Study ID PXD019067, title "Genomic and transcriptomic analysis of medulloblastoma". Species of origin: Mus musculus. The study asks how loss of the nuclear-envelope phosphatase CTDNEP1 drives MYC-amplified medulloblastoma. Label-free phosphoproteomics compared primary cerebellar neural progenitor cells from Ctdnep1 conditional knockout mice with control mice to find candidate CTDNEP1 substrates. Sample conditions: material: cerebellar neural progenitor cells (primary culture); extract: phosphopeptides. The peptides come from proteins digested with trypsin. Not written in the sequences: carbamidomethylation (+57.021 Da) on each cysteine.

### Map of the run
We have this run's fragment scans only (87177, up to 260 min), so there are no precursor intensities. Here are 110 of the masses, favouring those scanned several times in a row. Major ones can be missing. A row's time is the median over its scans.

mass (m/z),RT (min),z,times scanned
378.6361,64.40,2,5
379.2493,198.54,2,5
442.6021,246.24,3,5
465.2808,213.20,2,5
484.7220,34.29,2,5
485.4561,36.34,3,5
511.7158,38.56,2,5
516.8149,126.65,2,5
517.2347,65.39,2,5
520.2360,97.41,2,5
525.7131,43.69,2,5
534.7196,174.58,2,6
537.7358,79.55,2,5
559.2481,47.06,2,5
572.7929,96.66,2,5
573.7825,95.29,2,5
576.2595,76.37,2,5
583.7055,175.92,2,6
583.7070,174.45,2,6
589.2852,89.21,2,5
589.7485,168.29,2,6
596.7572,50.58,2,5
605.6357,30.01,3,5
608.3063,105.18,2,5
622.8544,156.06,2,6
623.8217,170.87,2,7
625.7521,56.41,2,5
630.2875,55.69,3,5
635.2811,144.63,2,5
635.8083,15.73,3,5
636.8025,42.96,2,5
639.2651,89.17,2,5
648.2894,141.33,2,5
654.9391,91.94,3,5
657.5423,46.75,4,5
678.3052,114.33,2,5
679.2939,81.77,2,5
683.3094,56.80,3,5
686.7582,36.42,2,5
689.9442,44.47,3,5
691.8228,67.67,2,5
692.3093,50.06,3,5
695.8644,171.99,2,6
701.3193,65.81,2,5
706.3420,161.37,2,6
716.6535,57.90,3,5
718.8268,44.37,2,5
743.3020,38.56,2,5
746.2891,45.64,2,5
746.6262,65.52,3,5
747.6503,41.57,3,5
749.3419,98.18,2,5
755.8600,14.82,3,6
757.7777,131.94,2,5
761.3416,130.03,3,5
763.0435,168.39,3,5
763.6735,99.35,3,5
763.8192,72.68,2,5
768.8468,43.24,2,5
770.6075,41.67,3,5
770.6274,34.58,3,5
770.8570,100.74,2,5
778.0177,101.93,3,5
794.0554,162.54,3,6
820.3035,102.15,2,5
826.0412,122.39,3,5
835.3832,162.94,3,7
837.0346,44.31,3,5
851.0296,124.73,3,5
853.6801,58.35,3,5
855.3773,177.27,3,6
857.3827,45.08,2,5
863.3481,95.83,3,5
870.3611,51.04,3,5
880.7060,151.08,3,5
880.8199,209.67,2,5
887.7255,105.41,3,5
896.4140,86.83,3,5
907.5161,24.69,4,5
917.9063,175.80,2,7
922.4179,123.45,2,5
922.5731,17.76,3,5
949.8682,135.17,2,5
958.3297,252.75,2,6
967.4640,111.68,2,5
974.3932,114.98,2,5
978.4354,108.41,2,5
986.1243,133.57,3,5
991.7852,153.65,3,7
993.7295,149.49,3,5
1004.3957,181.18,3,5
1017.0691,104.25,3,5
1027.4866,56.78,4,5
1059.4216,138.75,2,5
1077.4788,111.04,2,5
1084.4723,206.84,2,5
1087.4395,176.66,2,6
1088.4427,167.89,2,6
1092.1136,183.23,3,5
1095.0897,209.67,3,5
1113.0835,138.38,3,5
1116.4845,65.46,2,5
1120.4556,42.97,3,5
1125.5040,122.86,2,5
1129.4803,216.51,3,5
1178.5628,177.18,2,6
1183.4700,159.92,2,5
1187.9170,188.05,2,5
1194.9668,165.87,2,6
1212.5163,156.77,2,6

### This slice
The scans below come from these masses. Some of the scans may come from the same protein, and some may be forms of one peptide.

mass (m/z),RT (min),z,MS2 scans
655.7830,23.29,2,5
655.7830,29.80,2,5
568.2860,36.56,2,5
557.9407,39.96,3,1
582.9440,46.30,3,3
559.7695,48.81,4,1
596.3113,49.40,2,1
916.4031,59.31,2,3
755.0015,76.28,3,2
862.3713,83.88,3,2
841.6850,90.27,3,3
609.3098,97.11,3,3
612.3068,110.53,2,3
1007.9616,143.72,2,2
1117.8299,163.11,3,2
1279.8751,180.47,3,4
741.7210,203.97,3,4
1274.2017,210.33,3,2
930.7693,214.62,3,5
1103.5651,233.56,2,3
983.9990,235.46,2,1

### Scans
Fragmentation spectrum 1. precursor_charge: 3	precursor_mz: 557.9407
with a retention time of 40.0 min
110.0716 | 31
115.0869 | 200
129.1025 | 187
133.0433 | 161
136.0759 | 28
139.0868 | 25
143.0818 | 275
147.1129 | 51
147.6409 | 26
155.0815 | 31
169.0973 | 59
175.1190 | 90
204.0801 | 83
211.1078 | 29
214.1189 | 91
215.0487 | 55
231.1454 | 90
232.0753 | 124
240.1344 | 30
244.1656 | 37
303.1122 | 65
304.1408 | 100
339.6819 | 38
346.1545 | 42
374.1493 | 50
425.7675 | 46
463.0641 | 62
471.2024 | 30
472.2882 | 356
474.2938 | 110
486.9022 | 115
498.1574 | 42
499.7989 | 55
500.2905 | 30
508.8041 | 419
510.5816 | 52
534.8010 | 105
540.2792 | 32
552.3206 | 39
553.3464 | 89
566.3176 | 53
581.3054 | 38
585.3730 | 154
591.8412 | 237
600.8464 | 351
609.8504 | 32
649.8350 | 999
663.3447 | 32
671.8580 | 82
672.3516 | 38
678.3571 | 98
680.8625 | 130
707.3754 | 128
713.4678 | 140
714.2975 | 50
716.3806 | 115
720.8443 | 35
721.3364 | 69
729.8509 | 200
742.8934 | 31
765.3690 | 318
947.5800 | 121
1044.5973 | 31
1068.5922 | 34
Suggested sequence: AAACPSS(ph)PHKIPLSR, 98%
Protein: SLIT-ROBO Rho GTPase-activating protein 3 (Srgap3, Q812A2)
Explained peaks: 110.0716 is imm H | 115.0869 is a2 | 133.0433 is imm C(cam) | 143.0818 is b2 | 175.1190 is y1 | 204.0801 is int(AC-CO) | 214.1189 is b3 | 232.0753 is int(AC) | 303.1122 is int(AAC) | 346.1545 is a4 | 374.1493 is b4 | 425.7675 is y7++ | 471.2024 is b5 | 472.2882 is y4 | 474.2938 is y8++ | 486.9022 is y12+++ | 508.8041 is y9-H3PO4++ | 510.5816 is y13+++ | 552.3206 is y10-H3PO4++ | 585.3730 is y5 | 600.8464 is y11-H3PO4++ | 649.8350 is y11++ | 680.8625 is y12-H3PO4++ | 713.4678 is y6 | 714.2975 is int(PSS(ph)PHK) | 716.3806 is y13-H3PO4++ | 720.8443 is y12-H2O++ | 721.3364 is y12-NH3++ | 729.8509 is y12++ | 765.3690 is y13++ | 947.5800 is y8

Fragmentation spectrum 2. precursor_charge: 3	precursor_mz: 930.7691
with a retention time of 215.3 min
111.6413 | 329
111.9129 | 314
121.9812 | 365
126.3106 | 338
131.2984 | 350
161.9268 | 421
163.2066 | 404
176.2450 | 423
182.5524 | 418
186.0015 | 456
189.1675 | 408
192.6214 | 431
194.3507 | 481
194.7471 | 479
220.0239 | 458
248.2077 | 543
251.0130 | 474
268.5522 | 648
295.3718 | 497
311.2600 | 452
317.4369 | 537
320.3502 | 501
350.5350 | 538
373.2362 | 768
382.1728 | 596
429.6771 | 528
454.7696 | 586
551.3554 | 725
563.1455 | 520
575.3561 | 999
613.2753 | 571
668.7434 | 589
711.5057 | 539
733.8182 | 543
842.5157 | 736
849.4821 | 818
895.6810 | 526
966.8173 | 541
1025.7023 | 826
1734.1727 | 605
Suggested sequence: ESEVCPVPTNS(ph)PS(ph)PPPLPPPPPLPK, 20%; or ES(ph)EVCPVPTNS(ph)PSPPPLPPPPPLPK, 15%; or ES(ph)EVCPVPTNSPS(ph)PPPLPPPPPLPK, 15%; or none of these, 50%
The doubt is over which residue is modified.
Protein: Zinc finger and BTB domain containing 21 (Zbtb21, E9Q444), if the peptide is right
Explained peaks (best match): 373.2362 is y7++ | 551.3554 is y5 | 575.3561 is y11++ | 842.5157 is y8

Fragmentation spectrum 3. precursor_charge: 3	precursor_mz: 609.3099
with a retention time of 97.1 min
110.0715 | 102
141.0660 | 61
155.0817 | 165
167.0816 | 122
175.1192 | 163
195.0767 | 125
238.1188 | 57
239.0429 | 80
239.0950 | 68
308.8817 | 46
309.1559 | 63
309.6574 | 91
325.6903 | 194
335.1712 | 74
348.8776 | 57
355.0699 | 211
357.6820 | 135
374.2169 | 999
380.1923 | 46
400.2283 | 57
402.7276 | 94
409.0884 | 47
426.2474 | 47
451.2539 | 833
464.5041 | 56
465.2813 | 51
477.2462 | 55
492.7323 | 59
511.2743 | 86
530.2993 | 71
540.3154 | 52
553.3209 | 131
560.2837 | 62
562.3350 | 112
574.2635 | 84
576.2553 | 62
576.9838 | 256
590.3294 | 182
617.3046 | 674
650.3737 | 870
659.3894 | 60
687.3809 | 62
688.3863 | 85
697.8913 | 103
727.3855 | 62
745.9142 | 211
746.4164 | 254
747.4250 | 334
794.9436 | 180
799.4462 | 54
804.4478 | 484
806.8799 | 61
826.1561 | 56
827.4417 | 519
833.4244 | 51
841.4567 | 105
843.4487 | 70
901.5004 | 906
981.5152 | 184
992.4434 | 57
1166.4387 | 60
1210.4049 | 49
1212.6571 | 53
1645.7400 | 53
Suggested sequence: AS(ph)PPPQGPLPGPPGALHR, 99%
Protein: OTU domain-containing protein 5 (Otud5, Q3U2S4)
Explained peaks: 110.0715 is imm H | 141.0660 is b2-H3PO4 | 155.0817 is int(GP) | 175.1192 is y1 | 238.1188 is b3-H3PO4 | 239.0429 is b2 | 309.1559 is int(GPPG) | 325.6903 is y6++ | 335.1712 is b4-H3PO4 | 374.2169 is y7++ | 380.1923 is int(PPQG) | 402.7276 is y8++ | 451.2539 is y9++ | 477.2462 is int(PPPQG) | 553.3209 is y5 | 560.2837 is b6-H3PO4 | 590.3294 is int(PPQGPL) | 617.3046 is b7-H3PO4 | 650.3737 is y6 | 745.9142 is y15++ | 746.4164 is y15++ iso1 | 747.4250 is y7 | 804.4478 is y8 | 827.4417 is b9-H3PO4 | 901.5004 is y9 | 981.5152 is b11-H3PO4

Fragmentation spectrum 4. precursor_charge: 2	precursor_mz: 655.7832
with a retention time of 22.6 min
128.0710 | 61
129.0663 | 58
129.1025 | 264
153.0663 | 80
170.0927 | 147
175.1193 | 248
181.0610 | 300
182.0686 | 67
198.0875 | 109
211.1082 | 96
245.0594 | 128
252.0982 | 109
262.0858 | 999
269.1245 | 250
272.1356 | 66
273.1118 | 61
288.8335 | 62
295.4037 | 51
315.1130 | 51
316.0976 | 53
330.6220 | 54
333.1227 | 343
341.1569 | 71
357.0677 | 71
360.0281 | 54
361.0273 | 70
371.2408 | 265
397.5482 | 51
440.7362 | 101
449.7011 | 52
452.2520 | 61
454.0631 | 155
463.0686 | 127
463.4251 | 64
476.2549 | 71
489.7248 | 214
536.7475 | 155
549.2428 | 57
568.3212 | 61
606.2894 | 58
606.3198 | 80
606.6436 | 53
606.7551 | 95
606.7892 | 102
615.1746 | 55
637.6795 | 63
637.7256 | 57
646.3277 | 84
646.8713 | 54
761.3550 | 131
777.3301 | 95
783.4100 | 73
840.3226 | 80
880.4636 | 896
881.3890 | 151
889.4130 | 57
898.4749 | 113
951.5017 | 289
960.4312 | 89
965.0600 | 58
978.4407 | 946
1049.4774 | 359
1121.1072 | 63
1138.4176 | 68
Suggested sequence: NM(ox)APSQQS(ph)PVR, 99%
Protein: Abl interactor 2 (Abi2, P62484)
Explained peaks: 175.1193 is y1 | 198.0875 is b2-CH4SO | 245.0594 is b2-NH3 | 262.0858 is b2 | 269.1245 is b3-CH4SO | 315.1130 is b3-H2O | 316.0976 is b3-NH3 | 333.1227 is b3 | 371.2408 is y3 | 440.7362 is y8-H3PO4++ | 476.2549 is y9-H3PO4++ | 489.7248 is y8++ | 568.3212 is y5-H3PO4 | 606.7892 is precursor-H3PO4++ | 777.3301 is y6-NH3 | 783.4100 is y7-H3PO4 | 880.4636 is y8-H3PO4 | 881.3890 is y7 | 951.5017 is y9-H3PO4 | 960.4312 is y8-H2O | 978.4407 is y8 | 1049.4774 is y9

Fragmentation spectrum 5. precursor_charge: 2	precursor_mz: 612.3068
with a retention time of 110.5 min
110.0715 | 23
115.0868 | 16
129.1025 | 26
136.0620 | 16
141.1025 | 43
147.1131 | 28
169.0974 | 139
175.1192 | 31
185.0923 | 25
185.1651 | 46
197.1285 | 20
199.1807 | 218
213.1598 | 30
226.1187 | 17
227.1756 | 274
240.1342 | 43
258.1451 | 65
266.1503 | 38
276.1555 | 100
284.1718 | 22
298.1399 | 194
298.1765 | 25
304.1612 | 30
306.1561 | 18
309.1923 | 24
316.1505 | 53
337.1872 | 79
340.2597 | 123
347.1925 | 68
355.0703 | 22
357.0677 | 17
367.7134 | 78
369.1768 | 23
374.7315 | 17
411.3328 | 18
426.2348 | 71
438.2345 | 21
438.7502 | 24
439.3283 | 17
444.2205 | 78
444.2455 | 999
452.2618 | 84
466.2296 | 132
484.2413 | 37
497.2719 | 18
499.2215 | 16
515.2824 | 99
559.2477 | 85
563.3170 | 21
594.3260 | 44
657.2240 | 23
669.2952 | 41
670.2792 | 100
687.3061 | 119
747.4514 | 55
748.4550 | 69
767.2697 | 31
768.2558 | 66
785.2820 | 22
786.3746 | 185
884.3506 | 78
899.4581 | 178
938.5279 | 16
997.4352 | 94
Suggested sequence: LLLVQDAS(ph)ER, 99%
Protein: STARD3 N-terminal-like protein (Stard3nl, Q9DCI3)
Explained peaks: 175.1192 is y1 | 199.1807 is a2 | 227.1756 is b2 | 304.1612 is y2 | 340.2597 is b3 | 411.3328 is a4 | 439.3283 is b4 | 444.2205 is y4-H3PO4 | 499.2215 is y8++ | 559.2477 is y5-H3PO4 | 563.3170 is precursor-H3PO4++ | 657.2240 is y5 | 687.3061 is y6-H3PO4 | 767.2697 is y6-H2O | 768.2558 is y6-NH3 | 785.2820 is y6 | 786.3746 is y7-H3PO4 | 884.3506 is y7 | 899.4581 is y8-H3PO4 | 997.4352 is y8

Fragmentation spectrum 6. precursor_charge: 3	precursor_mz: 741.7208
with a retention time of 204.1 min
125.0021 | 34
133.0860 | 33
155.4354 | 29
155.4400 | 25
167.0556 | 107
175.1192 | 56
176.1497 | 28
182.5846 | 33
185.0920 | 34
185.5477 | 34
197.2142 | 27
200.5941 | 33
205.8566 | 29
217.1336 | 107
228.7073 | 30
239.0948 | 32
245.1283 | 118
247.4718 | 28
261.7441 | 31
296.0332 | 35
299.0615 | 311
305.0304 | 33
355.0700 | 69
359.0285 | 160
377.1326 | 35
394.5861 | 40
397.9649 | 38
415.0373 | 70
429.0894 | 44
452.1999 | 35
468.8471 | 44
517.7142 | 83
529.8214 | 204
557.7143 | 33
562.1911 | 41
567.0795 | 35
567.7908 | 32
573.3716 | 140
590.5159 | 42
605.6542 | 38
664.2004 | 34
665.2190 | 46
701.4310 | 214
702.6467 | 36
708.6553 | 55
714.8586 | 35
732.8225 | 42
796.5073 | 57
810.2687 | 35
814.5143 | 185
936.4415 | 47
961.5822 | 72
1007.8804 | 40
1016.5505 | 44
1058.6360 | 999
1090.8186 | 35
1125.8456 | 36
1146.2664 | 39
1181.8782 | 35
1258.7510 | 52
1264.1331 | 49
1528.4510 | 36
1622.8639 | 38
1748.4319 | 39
Suggested sequence: QKS(ph)EEPSVSLPFLQTALLR, 80%; or QKSEEPS(ph)VSLPFLQTALLR, 10%
The doubt is over which residue is modified.
Protein: Centrosomal protein of 170 kDa (Cep170, Q6A065)
Explained peaks (best match): 175.1192 is y1 | 185.0920 is int(PS) | 217.1336 is int(PF-CO) | 245.1283 is int(PF) | 517.7142 is b9-H2O++ | 529.8214 is y9++ | 573.3716 is y5 | 665.2190 is b5-NH3 | 701.4310 is y6 | 796.5073 is y7-H2O | 814.5143 is y7 | 961.5822 is y8 | 1058.6360 is y9 | 1258.7510 is y11

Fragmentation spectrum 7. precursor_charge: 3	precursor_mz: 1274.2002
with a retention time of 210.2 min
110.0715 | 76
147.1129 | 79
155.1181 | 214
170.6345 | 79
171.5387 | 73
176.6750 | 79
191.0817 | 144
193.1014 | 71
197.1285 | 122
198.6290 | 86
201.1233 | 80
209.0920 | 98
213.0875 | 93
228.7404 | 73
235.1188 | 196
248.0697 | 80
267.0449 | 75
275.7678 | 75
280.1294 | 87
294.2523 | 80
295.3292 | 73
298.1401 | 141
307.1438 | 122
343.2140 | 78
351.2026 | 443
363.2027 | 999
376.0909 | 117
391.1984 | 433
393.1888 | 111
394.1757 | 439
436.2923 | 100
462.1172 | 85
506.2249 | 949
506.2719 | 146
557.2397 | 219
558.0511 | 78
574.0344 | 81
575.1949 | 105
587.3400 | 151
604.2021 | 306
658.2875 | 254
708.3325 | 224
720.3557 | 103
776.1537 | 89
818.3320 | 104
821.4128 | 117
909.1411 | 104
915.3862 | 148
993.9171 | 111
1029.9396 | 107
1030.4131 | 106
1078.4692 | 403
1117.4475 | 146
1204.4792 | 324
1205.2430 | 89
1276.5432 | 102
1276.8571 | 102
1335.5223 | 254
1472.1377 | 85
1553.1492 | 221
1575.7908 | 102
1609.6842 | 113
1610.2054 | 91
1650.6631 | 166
Suggested sequence: (pyro)-QPS(ph)IDLTDDDQTSSVPHSAISDIMSSDQETYSCK, 99%
Protein: Centrosomal protein of 170 kDa (Cep170, Q6A065)
Explained peaks: 110.0715 is imm H | 147.1129 is y1 | 191.0817 is b2-H2O | 197.1285 is int(VP) | 201.1233 is int(IS) | 209.0920 is b2 | 235.1188 is int(PH) | 248.0697 is int(SC) | 307.1438 is y2 | 376.0909 is b3 | 391.1984 is b4-H3PO4 | 393.1888 is int(PHSA) | 394.1757 is y3 | 506.2249 is b5-H3PO4 | 506.2719 is int(PHSAI) | 557.2397 is y4 | 604.2021 is b5 | 658.2875 is y5 | 720.3557 is b7-H3PO4 | 818.3320 is b7 | 915.3862 is y7 | 1029.9396 is y18++ | 1030.4131 is y8 | 1078.4692 is y19++ | 1117.4475 is y9 | 1204.4792 is y10 | 1335.5223 is y11 | 1650.6631 is y14

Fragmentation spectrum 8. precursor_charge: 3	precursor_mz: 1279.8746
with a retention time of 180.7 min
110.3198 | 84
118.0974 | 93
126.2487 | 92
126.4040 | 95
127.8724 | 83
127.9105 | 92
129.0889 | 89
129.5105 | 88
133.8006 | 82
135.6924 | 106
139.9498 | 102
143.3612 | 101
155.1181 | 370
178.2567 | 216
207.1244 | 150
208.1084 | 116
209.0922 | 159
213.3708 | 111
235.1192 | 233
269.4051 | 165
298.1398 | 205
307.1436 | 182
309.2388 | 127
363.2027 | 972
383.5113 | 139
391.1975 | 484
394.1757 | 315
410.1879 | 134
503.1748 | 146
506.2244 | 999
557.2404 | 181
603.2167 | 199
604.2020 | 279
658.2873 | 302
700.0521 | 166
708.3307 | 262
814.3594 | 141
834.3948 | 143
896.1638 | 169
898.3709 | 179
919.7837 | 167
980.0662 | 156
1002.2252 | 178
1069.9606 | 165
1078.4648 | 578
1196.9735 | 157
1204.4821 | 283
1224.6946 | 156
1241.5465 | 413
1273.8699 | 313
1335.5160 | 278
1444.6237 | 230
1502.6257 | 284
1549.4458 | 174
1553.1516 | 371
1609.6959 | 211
Compared with scan 7, the neutral mass is about 17.02 Da heavier. Recurring here: that scan's y2, y3, y4, y5, y10, y11 and y19++.
Suggested sequence: QPS(ph)IDLTDDDQTSSVPHSAISDIMSSDQETYSCK, 60%; or none of these, 40%
Protein: Centrosomal protein of 170 kDa (Cep170, Q6A065), if the peptide is right
Explained peaks: 208.1084 is b2-H2O | 209.0922 is b2-NH3 | 307.1436 is y2 | 394.1757 is y3 | 557.2404 is y4 | 603.2167 is b5-H2O | 604.2020 is b5-NH3 | 658.2873 is y5 | 898.3709 is y7-NH3 | 1069.9606 is y19-NH3++ | 1078.4648 is y19++ | 1204.4821 is y10 | 1273.8699 is precursor-H2O+++ | 1335.5160 is y11 | 1444.6237 is y26++

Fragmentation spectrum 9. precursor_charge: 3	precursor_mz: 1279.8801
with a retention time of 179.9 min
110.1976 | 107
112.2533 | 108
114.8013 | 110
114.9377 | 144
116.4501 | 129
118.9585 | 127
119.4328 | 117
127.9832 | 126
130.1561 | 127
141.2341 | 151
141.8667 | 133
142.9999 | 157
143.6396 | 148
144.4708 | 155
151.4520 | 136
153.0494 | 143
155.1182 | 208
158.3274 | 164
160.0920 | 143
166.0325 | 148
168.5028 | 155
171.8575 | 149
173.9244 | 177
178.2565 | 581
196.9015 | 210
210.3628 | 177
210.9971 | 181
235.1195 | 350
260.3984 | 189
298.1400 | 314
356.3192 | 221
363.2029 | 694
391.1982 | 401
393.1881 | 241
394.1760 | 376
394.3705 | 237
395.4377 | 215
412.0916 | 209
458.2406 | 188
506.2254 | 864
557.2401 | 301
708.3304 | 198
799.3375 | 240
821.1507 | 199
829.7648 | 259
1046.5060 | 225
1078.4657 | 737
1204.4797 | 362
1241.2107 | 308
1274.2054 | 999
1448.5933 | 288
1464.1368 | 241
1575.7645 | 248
Suggested sequence: QPS(ph)IDLTDDDQTSSVPHSAISDIMSSDQETYSCK, 25%; or QPSIDLTDDDQTS(ph)SVPHSAISDIMSSDQETYSCK, 10%; or QPSIDLTDDDQTSS(ph)VPHSAISDIMSSDQETYSCK, 10%; or QPSIDLT(ph)DDDQTSSVPHSAISDIMSSDQETYSCK, 10%; or none of these, 45%
The doubt is over which residue is modified.
Protein: Centrosomal protein of 170 kDa (Cep170, Q6A065), if the peptide is right
Explained peaks (best match): 393.1881 is int(PHSA) | 394.1760 is y3 | 557.2401 is y4 | 1078.4657 is y19++ | 1204.4797 is y10 | 1274.2054 is precursor-NH3+++ | 1448.5933 is y12

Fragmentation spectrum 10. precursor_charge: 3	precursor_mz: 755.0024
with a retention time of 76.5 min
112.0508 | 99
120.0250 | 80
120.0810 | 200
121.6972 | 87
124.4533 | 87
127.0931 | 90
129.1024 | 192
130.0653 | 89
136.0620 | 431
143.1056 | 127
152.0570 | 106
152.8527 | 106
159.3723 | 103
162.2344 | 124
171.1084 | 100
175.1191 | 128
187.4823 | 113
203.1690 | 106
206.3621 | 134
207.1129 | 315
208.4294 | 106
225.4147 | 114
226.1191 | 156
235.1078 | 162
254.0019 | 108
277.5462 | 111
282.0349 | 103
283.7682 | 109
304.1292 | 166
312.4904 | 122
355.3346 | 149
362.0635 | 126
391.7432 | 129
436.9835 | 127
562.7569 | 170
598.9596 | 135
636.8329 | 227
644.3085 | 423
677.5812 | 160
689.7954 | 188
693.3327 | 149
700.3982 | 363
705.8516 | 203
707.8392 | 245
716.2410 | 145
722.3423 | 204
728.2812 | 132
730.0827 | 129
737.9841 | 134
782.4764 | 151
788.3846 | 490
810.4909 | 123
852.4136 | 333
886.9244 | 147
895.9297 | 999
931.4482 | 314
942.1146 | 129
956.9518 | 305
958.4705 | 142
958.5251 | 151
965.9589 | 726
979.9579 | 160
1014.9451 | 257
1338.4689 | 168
Suggested sequence: SFS(ph)ASQSTDREEASPVTEVR, 85%; or none of these, 15%
Protein: Zinc finger and BTB domain containing 21 (Zbtb21, E9Q444)
Explained peaks: 120.0810 is imm F | 175.1191 is y1 | 207.1129 is a2 | 235.1078 is b2 | 304.1292 is b3-H3PO4 | 636.8329 is y11++ | 689.7954 is b13-H3PO4++ | 700.3982 is y6 | 722.3423 is precursor-H3PO4+++ | 788.3846 is y14++ | 852.4136 is y15++ | 886.9244 is y16-H2O++ | 895.9297 is y16++ | 931.4482 is y17++ | 965.9589 is y18-H3PO4++ | 1014.9451 is y18++

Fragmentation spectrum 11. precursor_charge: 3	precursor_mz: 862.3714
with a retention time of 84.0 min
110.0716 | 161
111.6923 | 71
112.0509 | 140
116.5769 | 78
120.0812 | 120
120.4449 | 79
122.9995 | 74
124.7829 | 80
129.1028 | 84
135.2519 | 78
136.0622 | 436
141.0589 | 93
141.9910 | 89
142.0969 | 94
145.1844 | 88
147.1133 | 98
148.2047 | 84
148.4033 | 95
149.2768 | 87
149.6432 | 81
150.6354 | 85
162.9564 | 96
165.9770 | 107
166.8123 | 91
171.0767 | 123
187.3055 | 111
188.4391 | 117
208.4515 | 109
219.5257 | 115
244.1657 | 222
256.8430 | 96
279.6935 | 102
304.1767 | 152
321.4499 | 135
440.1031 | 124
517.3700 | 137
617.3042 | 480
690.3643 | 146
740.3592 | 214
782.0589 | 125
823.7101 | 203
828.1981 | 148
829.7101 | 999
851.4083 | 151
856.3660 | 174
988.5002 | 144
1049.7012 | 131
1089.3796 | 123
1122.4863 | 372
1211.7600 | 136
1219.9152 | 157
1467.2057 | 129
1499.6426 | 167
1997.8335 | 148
Suggested sequence: RFPTDYASTSEDEFGSNRNS(ph)PK, 75%; or RFPTDYASTSEDEFGS(ph)NRNSPK, 15%
The doubt is over which residue is modified.
Protein: Centrosomal protein of 170 kDa (Cep170, Q6A065)
Explained peaks (best match): 120.0812 is imm F | 129.1028 is y1-H2O | 147.1133 is y1 | 244.1657 is y2 | 304.1767 is b2 | 617.3042 is b5 | 829.7101 is precursor-H3PO4+++ | 851.4083 is b7 | 856.3660 is precursor-H2O+++ | 988.5002 is y9-H3PO4 | 1122.4863 is b20-H3PO4++ | 1499.6426 is b13

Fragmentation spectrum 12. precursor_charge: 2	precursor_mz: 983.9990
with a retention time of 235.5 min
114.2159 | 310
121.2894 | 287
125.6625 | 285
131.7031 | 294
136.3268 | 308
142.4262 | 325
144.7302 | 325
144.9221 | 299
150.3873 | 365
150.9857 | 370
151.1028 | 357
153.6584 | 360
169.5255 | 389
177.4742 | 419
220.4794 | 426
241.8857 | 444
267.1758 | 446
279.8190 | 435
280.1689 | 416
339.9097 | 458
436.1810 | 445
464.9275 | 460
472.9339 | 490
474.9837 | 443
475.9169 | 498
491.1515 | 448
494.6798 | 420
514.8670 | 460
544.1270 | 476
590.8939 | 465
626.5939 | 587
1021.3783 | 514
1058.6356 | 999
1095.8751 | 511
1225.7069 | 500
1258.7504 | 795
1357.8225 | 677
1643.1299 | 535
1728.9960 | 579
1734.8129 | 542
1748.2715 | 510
Suggested sequence: S(ph)EEPSVSLPFLQTALLR, 55%; or none of these, 45%
Protein: Centrosomal protein of 170 kDa (Cep170, Q6A065), if the peptide is right
Explained peaks: 1058.6356 is y9 | 1258.7504 is y11 | 1357.8225 is y12

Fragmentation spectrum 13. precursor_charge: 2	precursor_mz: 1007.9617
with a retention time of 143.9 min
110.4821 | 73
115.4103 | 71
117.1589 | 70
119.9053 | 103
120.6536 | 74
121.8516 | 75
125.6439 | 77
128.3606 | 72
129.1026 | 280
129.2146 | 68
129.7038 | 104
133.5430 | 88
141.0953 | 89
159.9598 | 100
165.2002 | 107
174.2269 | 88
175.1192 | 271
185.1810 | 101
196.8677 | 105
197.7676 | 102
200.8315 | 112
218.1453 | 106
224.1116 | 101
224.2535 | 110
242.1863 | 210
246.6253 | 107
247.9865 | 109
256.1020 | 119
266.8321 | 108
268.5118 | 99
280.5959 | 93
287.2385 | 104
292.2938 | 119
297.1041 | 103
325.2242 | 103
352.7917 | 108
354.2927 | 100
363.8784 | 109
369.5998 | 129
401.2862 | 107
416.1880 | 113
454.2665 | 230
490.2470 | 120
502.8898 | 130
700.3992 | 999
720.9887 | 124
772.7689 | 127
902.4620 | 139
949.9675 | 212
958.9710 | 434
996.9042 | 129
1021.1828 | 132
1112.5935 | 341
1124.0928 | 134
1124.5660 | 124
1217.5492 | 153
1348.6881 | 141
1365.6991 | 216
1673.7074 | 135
Suggested sequence: IKT(ph)EPSS(ph)PLSDPSDIIR, 80%; or IKT(ph)EPS(ph)SPLSDPSDIIR, 15%
The doubt is over which residue is modified.
Protein: Zinc finger and BTB domain containing 21 (Zbtb21, E9Q444)
Explained peaks (best match): 175.1192 is y1 | 242.1863 is b2 | 325.2242 is b3-H3PO4 | 401.2862 is y3 | 454.2665 is b4-H3PO4 | 700.3992 is y6 | 902.4620 is y8 | 958.9710 is precursor-H3PO4++ | 1112.5935 is y10 | 1217.5492 is b11-H3PO4 | 1365.6991 is y13-H3PO4

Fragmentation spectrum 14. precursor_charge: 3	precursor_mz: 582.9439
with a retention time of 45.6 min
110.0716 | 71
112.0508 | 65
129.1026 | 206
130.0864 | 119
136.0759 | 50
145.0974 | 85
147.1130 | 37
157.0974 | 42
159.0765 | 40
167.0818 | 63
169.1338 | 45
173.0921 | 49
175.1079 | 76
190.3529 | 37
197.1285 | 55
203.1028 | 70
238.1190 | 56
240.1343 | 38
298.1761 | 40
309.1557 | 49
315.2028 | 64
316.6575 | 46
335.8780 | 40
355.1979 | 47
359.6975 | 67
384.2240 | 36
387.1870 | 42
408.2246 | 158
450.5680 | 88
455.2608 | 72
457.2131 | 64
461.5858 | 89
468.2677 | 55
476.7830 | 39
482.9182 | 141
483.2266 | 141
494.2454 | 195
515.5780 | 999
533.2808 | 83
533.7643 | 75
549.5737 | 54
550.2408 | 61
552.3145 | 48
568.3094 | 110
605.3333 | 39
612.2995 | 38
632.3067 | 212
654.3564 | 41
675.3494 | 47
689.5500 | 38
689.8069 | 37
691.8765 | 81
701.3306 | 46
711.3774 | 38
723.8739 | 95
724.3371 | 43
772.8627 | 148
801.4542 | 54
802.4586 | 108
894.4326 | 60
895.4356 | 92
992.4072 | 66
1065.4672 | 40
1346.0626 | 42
Suggested sequence: TTPPTQKPPS(ph)PPM(ox)SGK, 90%
Protein: Abl interactor 2 (Abi2, P62484)
Explained peaks: 129.1026 is y1-H2O | 130.0864 is y1-NH3 | 147.1130 is y1 | 175.1079 is a2 | 203.1028 is b2 | 316.6575 is y6++ | 483.2266 is y13+++ | 515.5780 is y14+++ | 568.3094 is y6-CH4SO | 632.3067 is y6 | 675.3494 is y13-H3PO4++ | 701.3306 is y7-H3PO4 | 723.8739 is y14-H3PO4++ | 724.3371 is y13++ | 772.8627 is y14++ | 895.4356 is y9-H3PO4

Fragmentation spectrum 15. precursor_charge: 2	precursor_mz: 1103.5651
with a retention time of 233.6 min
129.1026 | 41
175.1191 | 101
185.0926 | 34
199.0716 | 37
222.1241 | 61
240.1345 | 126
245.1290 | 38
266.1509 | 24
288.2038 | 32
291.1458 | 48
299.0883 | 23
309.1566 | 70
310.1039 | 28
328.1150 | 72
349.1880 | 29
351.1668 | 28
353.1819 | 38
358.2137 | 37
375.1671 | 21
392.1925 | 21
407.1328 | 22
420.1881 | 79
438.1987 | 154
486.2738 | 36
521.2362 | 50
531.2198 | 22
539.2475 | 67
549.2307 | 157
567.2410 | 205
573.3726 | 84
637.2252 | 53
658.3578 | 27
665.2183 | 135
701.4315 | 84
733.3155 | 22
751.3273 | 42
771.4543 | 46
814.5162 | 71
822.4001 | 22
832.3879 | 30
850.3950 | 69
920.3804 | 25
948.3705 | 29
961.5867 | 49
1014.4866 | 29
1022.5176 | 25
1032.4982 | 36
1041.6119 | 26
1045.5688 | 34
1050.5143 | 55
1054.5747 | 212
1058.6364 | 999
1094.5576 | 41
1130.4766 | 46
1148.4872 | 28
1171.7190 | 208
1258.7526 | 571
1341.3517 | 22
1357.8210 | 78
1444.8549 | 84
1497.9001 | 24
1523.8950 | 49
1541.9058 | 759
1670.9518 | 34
Suggested sequence: (pyro)-QKS(ph)EEPSVSLPFLQTALLR, 99%
Protein: Centrosomal protein of 170 kDa (Cep170, Q6A065)
Explained peaks: 175.1191 is y1 | 185.0926 is int(PS) | 222.1241 is b2-H2O | 240.1345 is b2 | 245.1290 is int(PF) | 288.2038 is y2 | 309.1566 is b3-H3PO4 | 358.2137 is int(LPF) | 407.1328 is b3 | 438.1987 is b4-H3PO4 | 486.2738 is int(PFLQ) | 567.2410 is b5-H3PO4 | 573.3726 is y5 | 637.2252 is a5 | 658.3578 is int(PFLQTA) | 665.2183 is b5 | 701.4315 is y6 | 751.3273 is b7-H3PO4 | 771.4543 is y14++ | 814.5162 is y7 | 850.3950 is b8-H3PO4 | 920.3804 is a8 | 948.3705 is b8 | 961.5867 is y8 | 1041.6119 is y9-NH3 | 1050.5143 is b10-H3PO4 | 1054.5747 is precursor-H3PO4++ | 1058.6364 is y9 | 1094.5576 is precursor-H2O++ | 1130.4766 is b10-H2O | 1148.4872 is b10 | 1171.7190 is y10 | 1258.7526 is y11 | 1357.8210 is y12 | 1444.8549 is y13 | 1523.8950 is y14-H2O | 1541.9058 is y14 | 1670.9518 is y15

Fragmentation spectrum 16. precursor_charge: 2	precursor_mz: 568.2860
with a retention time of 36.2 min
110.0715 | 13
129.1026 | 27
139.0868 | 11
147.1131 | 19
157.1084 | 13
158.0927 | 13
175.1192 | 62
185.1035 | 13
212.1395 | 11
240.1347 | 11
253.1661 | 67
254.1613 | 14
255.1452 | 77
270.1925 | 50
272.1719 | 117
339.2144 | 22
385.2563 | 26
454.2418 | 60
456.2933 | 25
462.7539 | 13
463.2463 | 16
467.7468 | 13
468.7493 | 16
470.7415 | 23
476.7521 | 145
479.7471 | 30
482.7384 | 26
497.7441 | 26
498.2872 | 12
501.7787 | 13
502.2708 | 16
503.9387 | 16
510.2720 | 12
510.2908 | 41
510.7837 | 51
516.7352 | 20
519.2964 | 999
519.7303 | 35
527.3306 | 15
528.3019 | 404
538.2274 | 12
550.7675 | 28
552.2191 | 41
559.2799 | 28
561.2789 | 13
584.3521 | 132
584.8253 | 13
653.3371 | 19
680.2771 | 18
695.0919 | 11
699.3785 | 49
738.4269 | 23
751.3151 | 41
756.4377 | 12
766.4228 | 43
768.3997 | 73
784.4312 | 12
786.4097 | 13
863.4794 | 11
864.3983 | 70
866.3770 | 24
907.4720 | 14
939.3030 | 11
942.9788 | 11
Suggested sequence: LRS(ph)DGAAIPR, 99%
Protein: SLIT-ROBO Rho GTPase-activating protein 3 (Srgap3, Q812A2)
Explained peaks: 157.1084 is y1-H2O | 158.0927 is y1-NH3 | 175.1192 is y1 | 253.1661 is b2-NH3 | 254.1613 is y2-H2O | 255.1452 is y2-NH3 | 270.1925 is b2 | 272.1719 is y2 | 339.2144 is b3-H3PO4 | 385.2563 is y3 | 454.2418 is b4-H3PO4 | 456.2933 is y4 | 462.7539 is y9-H3PO4++ | 519.2964 is precursor-H3PO4++ | 527.3306 is y5 | 552.2191 is b4 | 559.2799 is precursor-H2O++ | 584.3521 is y6 | 653.3371 is b7-H3PO4 | 680.2771 is b6 | 699.3785 is y7 | 751.3151 is b7 | 766.4228 is b8-H3PO4 | 768.3997 is y8-H3PO4 | 863.4794 is b9-H3PO4 | 864.3983 is b8 | 866.3770 is y8

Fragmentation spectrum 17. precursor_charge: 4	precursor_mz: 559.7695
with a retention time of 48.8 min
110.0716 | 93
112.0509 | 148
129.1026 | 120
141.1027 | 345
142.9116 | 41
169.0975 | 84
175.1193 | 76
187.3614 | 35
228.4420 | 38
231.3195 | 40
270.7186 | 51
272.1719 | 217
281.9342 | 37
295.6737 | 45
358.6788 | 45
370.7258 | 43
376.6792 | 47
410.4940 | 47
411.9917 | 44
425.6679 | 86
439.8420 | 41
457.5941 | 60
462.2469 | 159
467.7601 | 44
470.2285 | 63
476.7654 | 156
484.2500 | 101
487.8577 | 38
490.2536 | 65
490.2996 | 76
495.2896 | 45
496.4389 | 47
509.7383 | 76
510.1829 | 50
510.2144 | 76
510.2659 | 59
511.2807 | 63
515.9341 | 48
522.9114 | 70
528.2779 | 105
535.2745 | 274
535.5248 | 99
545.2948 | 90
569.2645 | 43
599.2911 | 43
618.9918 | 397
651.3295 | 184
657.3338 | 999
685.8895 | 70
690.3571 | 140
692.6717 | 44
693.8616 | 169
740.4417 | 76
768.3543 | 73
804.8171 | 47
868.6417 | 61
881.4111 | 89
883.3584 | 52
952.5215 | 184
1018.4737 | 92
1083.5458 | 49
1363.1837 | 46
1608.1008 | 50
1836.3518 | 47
Suggested sequence: S(ph)VDSRPQPAEHPDHLTITR, 80%; or SVDS(ph)RPQPAEHPDHLTITR, 15%
The doubt is over which residue is modified.
Protein: Centrosomal protein of 170 kDa (Cep170, Q6A065)
Explained peaks (best match): 110.0716 is imm H | 169.0975 is b2-H3PO4 | 175.1193 is y1 | 370.7258 is y6++ | 467.7601 is y8-H2O++ | 476.7654 is y8++ | 490.2996 is y4 | 535.2745 is precursor-H3PO4++++ | 535.5248 is precursor-H3PO4++++ iso1 | 545.2948 is y9++ | 618.9918 is y16+++ | 657.3338 is y17+++ | 690.3571 is y18+++ | 693.8616 is y12++ | 740.4417 is y6 | 768.3543 is b14-H3PO4++ | 952.5215 is y8

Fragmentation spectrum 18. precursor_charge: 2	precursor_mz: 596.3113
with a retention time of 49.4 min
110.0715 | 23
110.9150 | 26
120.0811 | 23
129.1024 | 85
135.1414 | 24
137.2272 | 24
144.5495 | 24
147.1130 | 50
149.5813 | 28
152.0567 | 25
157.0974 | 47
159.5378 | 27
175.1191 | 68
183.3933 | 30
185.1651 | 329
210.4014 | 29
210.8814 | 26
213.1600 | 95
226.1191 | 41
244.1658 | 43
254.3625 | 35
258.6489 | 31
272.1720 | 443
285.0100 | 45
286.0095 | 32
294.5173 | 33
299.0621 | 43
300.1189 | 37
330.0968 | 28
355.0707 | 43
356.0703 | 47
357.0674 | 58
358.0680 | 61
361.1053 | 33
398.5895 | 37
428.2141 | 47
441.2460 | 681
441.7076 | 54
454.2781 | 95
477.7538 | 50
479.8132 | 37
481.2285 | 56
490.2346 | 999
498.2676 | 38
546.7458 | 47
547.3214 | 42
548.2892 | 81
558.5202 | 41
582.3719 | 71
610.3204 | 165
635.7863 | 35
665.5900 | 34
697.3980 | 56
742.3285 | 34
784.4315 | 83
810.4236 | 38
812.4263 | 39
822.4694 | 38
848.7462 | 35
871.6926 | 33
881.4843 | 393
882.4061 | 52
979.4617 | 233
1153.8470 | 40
Suggested sequence: LVPSDKLS(ph)PR, 95%
Protein: Centrosomal protein of 170 kDa (Cep170, Q6A065)
Explained peaks: 175.1191 is y1 | 185.1651 is a2 | 213.1600 is b2 | 272.1720 is y2 | 300.1189 is int(PSD) | 428.2141 is int(PSDK) | 441.2460 is y8-H3PO4++ | 441.7076 is y7++ | 454.2781 is y4-H3PO4 | 481.2285 is y8-H2O++ | 490.2346 is y8++ | 547.3214 is precursor-H3PO4++ | 582.3719 is y5-H3PO4 | 697.3980 is y6-H3PO4 | 784.4315 is y7-H3PO4 | 822.4694 is b8-H3PO4 | 881.4843 is y8-H3PO4 | 882.4061 is y7 | 979.4617 is y8

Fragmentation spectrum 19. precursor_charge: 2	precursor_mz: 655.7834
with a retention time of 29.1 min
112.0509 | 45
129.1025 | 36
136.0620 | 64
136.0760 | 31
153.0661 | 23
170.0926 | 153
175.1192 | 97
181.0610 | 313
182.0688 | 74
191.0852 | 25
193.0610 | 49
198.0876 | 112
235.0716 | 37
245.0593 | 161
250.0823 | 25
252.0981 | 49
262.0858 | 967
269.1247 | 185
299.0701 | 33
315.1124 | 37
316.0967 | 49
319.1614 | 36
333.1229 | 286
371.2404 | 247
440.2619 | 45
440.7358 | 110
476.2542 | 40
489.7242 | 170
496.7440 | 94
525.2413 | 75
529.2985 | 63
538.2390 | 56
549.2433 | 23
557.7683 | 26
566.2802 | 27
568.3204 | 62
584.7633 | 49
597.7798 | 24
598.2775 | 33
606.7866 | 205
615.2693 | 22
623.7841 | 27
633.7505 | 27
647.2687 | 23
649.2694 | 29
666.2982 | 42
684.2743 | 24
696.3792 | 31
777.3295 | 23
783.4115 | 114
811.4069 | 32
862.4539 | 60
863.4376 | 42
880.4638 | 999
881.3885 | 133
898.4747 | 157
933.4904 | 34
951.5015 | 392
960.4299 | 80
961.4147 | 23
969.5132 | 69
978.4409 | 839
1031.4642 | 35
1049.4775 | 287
The same precursor as scan 4, but 7 min later. Shared peaks include that scan's b2, b3, y1, y3, y7, y8, y8++ and y9.
Suggested sequence: NM(ox)APSQQS(ph)PVR, 99%
Protein: Abl interactor 2 (Abi2, P62484)
Explained peaks: 175.1192 is y1 | 198.0876 is b2-CH4SO | 245.0593 is b2-NH3 | 262.0858 is b2 | 269.1247 is b3-CH4SO | 315.1124 is b3-H2O | 316.0967 is b3-NH3 | 333.1229 is b3 | 371.2404 is y3 | 440.2619 is y4-H3PO4 | 440.7358 is y8-H3PO4++ | 476.2542 is y9-H3PO4++ | 489.7242 is y8++ | 525.2413 is y9++ | 538.2390 is y4 | 568.3204 is y5-H3PO4 | 623.7841 is precursor-CH4SO++ | 647.2687 is precursor-NH3++ | 649.2694 is y5-NH3 | 666.2982 is y5 | 696.3792 is y6-H3PO4 | 777.3295 is y6-NH3 | 783.4115 is y7-H3PO4 | 880.4638 is y8-H3PO4 | 881.3885 is y7 | 951.5015 is y9-H3PO4 | 960.4299 is y8-H2O | 961.4147 is y8-NH3 | 978.4409 is y8 | 1031.4642 is y9-H2O | 1049.4775 is y9

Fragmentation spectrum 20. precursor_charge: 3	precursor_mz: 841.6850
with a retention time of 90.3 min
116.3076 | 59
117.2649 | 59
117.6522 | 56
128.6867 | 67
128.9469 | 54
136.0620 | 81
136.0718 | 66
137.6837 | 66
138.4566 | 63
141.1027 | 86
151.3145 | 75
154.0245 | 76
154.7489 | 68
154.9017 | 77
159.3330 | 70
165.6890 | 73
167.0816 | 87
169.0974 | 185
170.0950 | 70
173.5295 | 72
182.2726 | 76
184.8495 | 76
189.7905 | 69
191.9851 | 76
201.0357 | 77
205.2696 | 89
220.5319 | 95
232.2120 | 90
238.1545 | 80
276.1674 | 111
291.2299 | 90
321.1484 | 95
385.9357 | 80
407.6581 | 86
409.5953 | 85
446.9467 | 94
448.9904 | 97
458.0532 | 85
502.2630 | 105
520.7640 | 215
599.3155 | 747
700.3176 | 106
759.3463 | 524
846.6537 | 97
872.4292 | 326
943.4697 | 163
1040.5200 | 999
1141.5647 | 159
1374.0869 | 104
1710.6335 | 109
Suggested sequence: SS(ph)PVNNHSS(ph)PSQTPALCPPETR, 40%; or SSPVNNHS(ph)S(ph)PSQTPALCPPETR, 10%; or S(ph)SPVNNHSS(ph)PSQTPALCPPETR, 10%; or SS(ph)PVNNHS(ph)SPSQTPALCPPETR, 10%; or none of these, 30%
The doubt is over which residue is modified.
Protein: Centrosomal protein of 170 kDa (Cep170, Q6A065), if the peptide is right
Explained peaks (best match): 141.1027 is int(PA-CO) | 169.0974 is int(PA) | 276.1674 is y2 | 502.2630 is y4 | 520.7640 is y9++ | 599.3155 is y5 | 759.3463 is y6 | 872.4292 is y7 | 943.4697 is y8 | 1040.5200 is y9 | 1141.5647 is y10

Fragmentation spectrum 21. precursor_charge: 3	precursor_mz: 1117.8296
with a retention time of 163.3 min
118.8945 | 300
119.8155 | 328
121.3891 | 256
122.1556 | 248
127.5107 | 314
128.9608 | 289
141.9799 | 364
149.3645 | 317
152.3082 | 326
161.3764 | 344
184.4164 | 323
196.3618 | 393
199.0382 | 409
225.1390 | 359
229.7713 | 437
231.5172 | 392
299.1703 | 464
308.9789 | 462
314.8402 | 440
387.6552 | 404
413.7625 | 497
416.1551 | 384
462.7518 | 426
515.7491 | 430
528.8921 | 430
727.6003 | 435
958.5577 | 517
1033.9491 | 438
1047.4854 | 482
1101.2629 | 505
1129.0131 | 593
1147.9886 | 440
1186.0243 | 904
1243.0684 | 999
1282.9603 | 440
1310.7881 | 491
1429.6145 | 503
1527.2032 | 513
Suggested sequence: no reliable match

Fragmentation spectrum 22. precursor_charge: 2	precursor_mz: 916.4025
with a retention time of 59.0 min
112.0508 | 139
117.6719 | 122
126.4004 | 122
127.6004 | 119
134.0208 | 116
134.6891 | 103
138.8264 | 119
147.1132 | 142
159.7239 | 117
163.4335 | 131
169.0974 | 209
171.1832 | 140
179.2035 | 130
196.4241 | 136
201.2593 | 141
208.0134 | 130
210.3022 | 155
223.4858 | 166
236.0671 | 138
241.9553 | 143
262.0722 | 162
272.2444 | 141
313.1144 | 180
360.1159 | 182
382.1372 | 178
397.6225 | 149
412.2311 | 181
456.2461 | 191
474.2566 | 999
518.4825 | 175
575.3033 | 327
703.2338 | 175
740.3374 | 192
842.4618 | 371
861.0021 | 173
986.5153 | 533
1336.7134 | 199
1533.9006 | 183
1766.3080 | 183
Suggested sequence: SSSSSSS(ph)GVGSPAVTPTEK, 20%; or SSSSSS(ph)SGVGSPAVTPTEK, 15%; or SSSSS(ph)SSGVGSPAVTPTEK, 15%; or SSSS(ph)SSSGVGSPAVTPTEK, 10%; or none of these, 40%
The doubt is over which residue is modified.
Protein: SLIT-ROBO Rho GTPase-activating protein 3 (Srgap3, Q812A2), if the peptide is right
Explained peaks (best match): 147.1132 is y1 | 456.2461 is y4-H2O | 474.2566 is y4 | 575.3033 is y5 | 842.4618 is y8 | 986.5153 is y10

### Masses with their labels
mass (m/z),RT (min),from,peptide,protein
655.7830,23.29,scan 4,NM(ox)APSQQS(ph)PVR,Abi2
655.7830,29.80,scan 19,NM(ox)APSQQS(ph)PVR,Abi2
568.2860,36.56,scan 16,LRS(ph)DGAAIPR,Srgap3
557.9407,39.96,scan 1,AAACPSS(ph)PHKIPLSR,Srgap3
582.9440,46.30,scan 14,TTPPTQKPPS(ph)PPM(ox)SGK,Abi2
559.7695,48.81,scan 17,S(ph)VDSRPQPAEHPDHLTITR (site uncertain),Cep170
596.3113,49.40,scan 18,LVPSDKLS(ph)PR,Cep170
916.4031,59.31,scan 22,SSSSSSS(ph)GVGSPAVTPTEK (only a guess),"Srgap3, if the peptide is right"
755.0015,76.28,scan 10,SFS(ph)ASQSTDREEASPVTEVR,Zbtb21
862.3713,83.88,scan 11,RFPTDYASTSEDEFGSNRNS(ph)PK (site uncertain),Cep170
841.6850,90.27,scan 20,SS(ph)PVNNHSS(ph)PSQTPALCPPETR (only a guess),"Cep170, if the peptide is right"
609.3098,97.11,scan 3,AS(ph)PPPQGPLPGPPGALHR,Otud5
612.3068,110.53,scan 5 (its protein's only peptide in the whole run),LLLVQDAS(ph)ER,Stard3nl (rests on one peptide)
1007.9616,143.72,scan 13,IKT(ph)EPSS(ph)PLSDPSDIIR (site uncertain),Zbtb21
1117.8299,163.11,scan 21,no label,-
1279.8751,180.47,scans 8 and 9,QPS(ph)IDLTDDDQTSSVPHSAISDIMSSDQETYSCK (uncertain),"Cep170, if the peptide is right"
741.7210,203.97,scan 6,QKS(ph)EEPSVSLPFLQTALLR (site uncertain),Cep170
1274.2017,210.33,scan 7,(pyro)-QPS(ph)IDLTDDDQTSSVPHSAISDIMSSDQETYSCK,Cep170
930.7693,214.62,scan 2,ESEVCPVPTNS(ph)PS(ph)PPPLPPPPPLPK (only a guess),"Zbtb21, if the peptide is right"
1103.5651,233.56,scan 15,(pyro)-QKS(ph)EEPSVSLPFLQTALLR,Cep170
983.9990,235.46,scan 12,S(ph)EEPSVSLPFLQTALLR (uncertain),"Cep170, if the peptide is right"

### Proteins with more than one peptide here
- Scans 1 and 16: 2 peptides of SLIT-ROBO Rho GTPase-activating protein 3 (Srgap3, Q812A2). These scans cover residues 856-865 and 889-903 of its 1099 residues. Scan 22 may belong here too.
- Scans 4, 14 and 19: 2 peptides of Abl interactor 2 (Abi2, P62484). These scans cover residues 168-183 and 214-224 of its 446 residues.
- Scans 6, 7, 11, 15, 17 and 18: 5 peptides of Centrosomal protein of 170 kDa (Cep170, Q6A065). These scans cover residues 441-459, 1006-1039, 1181-1190, 1222-1243 and 1384-1402 of its 1588 residues. Scans 8, 9, 12 and 20 may belong here too.
- Scans 10 and 13: 2 peptides of Zinc finger and BTB domain containing 21 (Zbtb21, E9Q444). These scans cover residues 437-473 of its 1094 residues. Scan 2 may belong here too.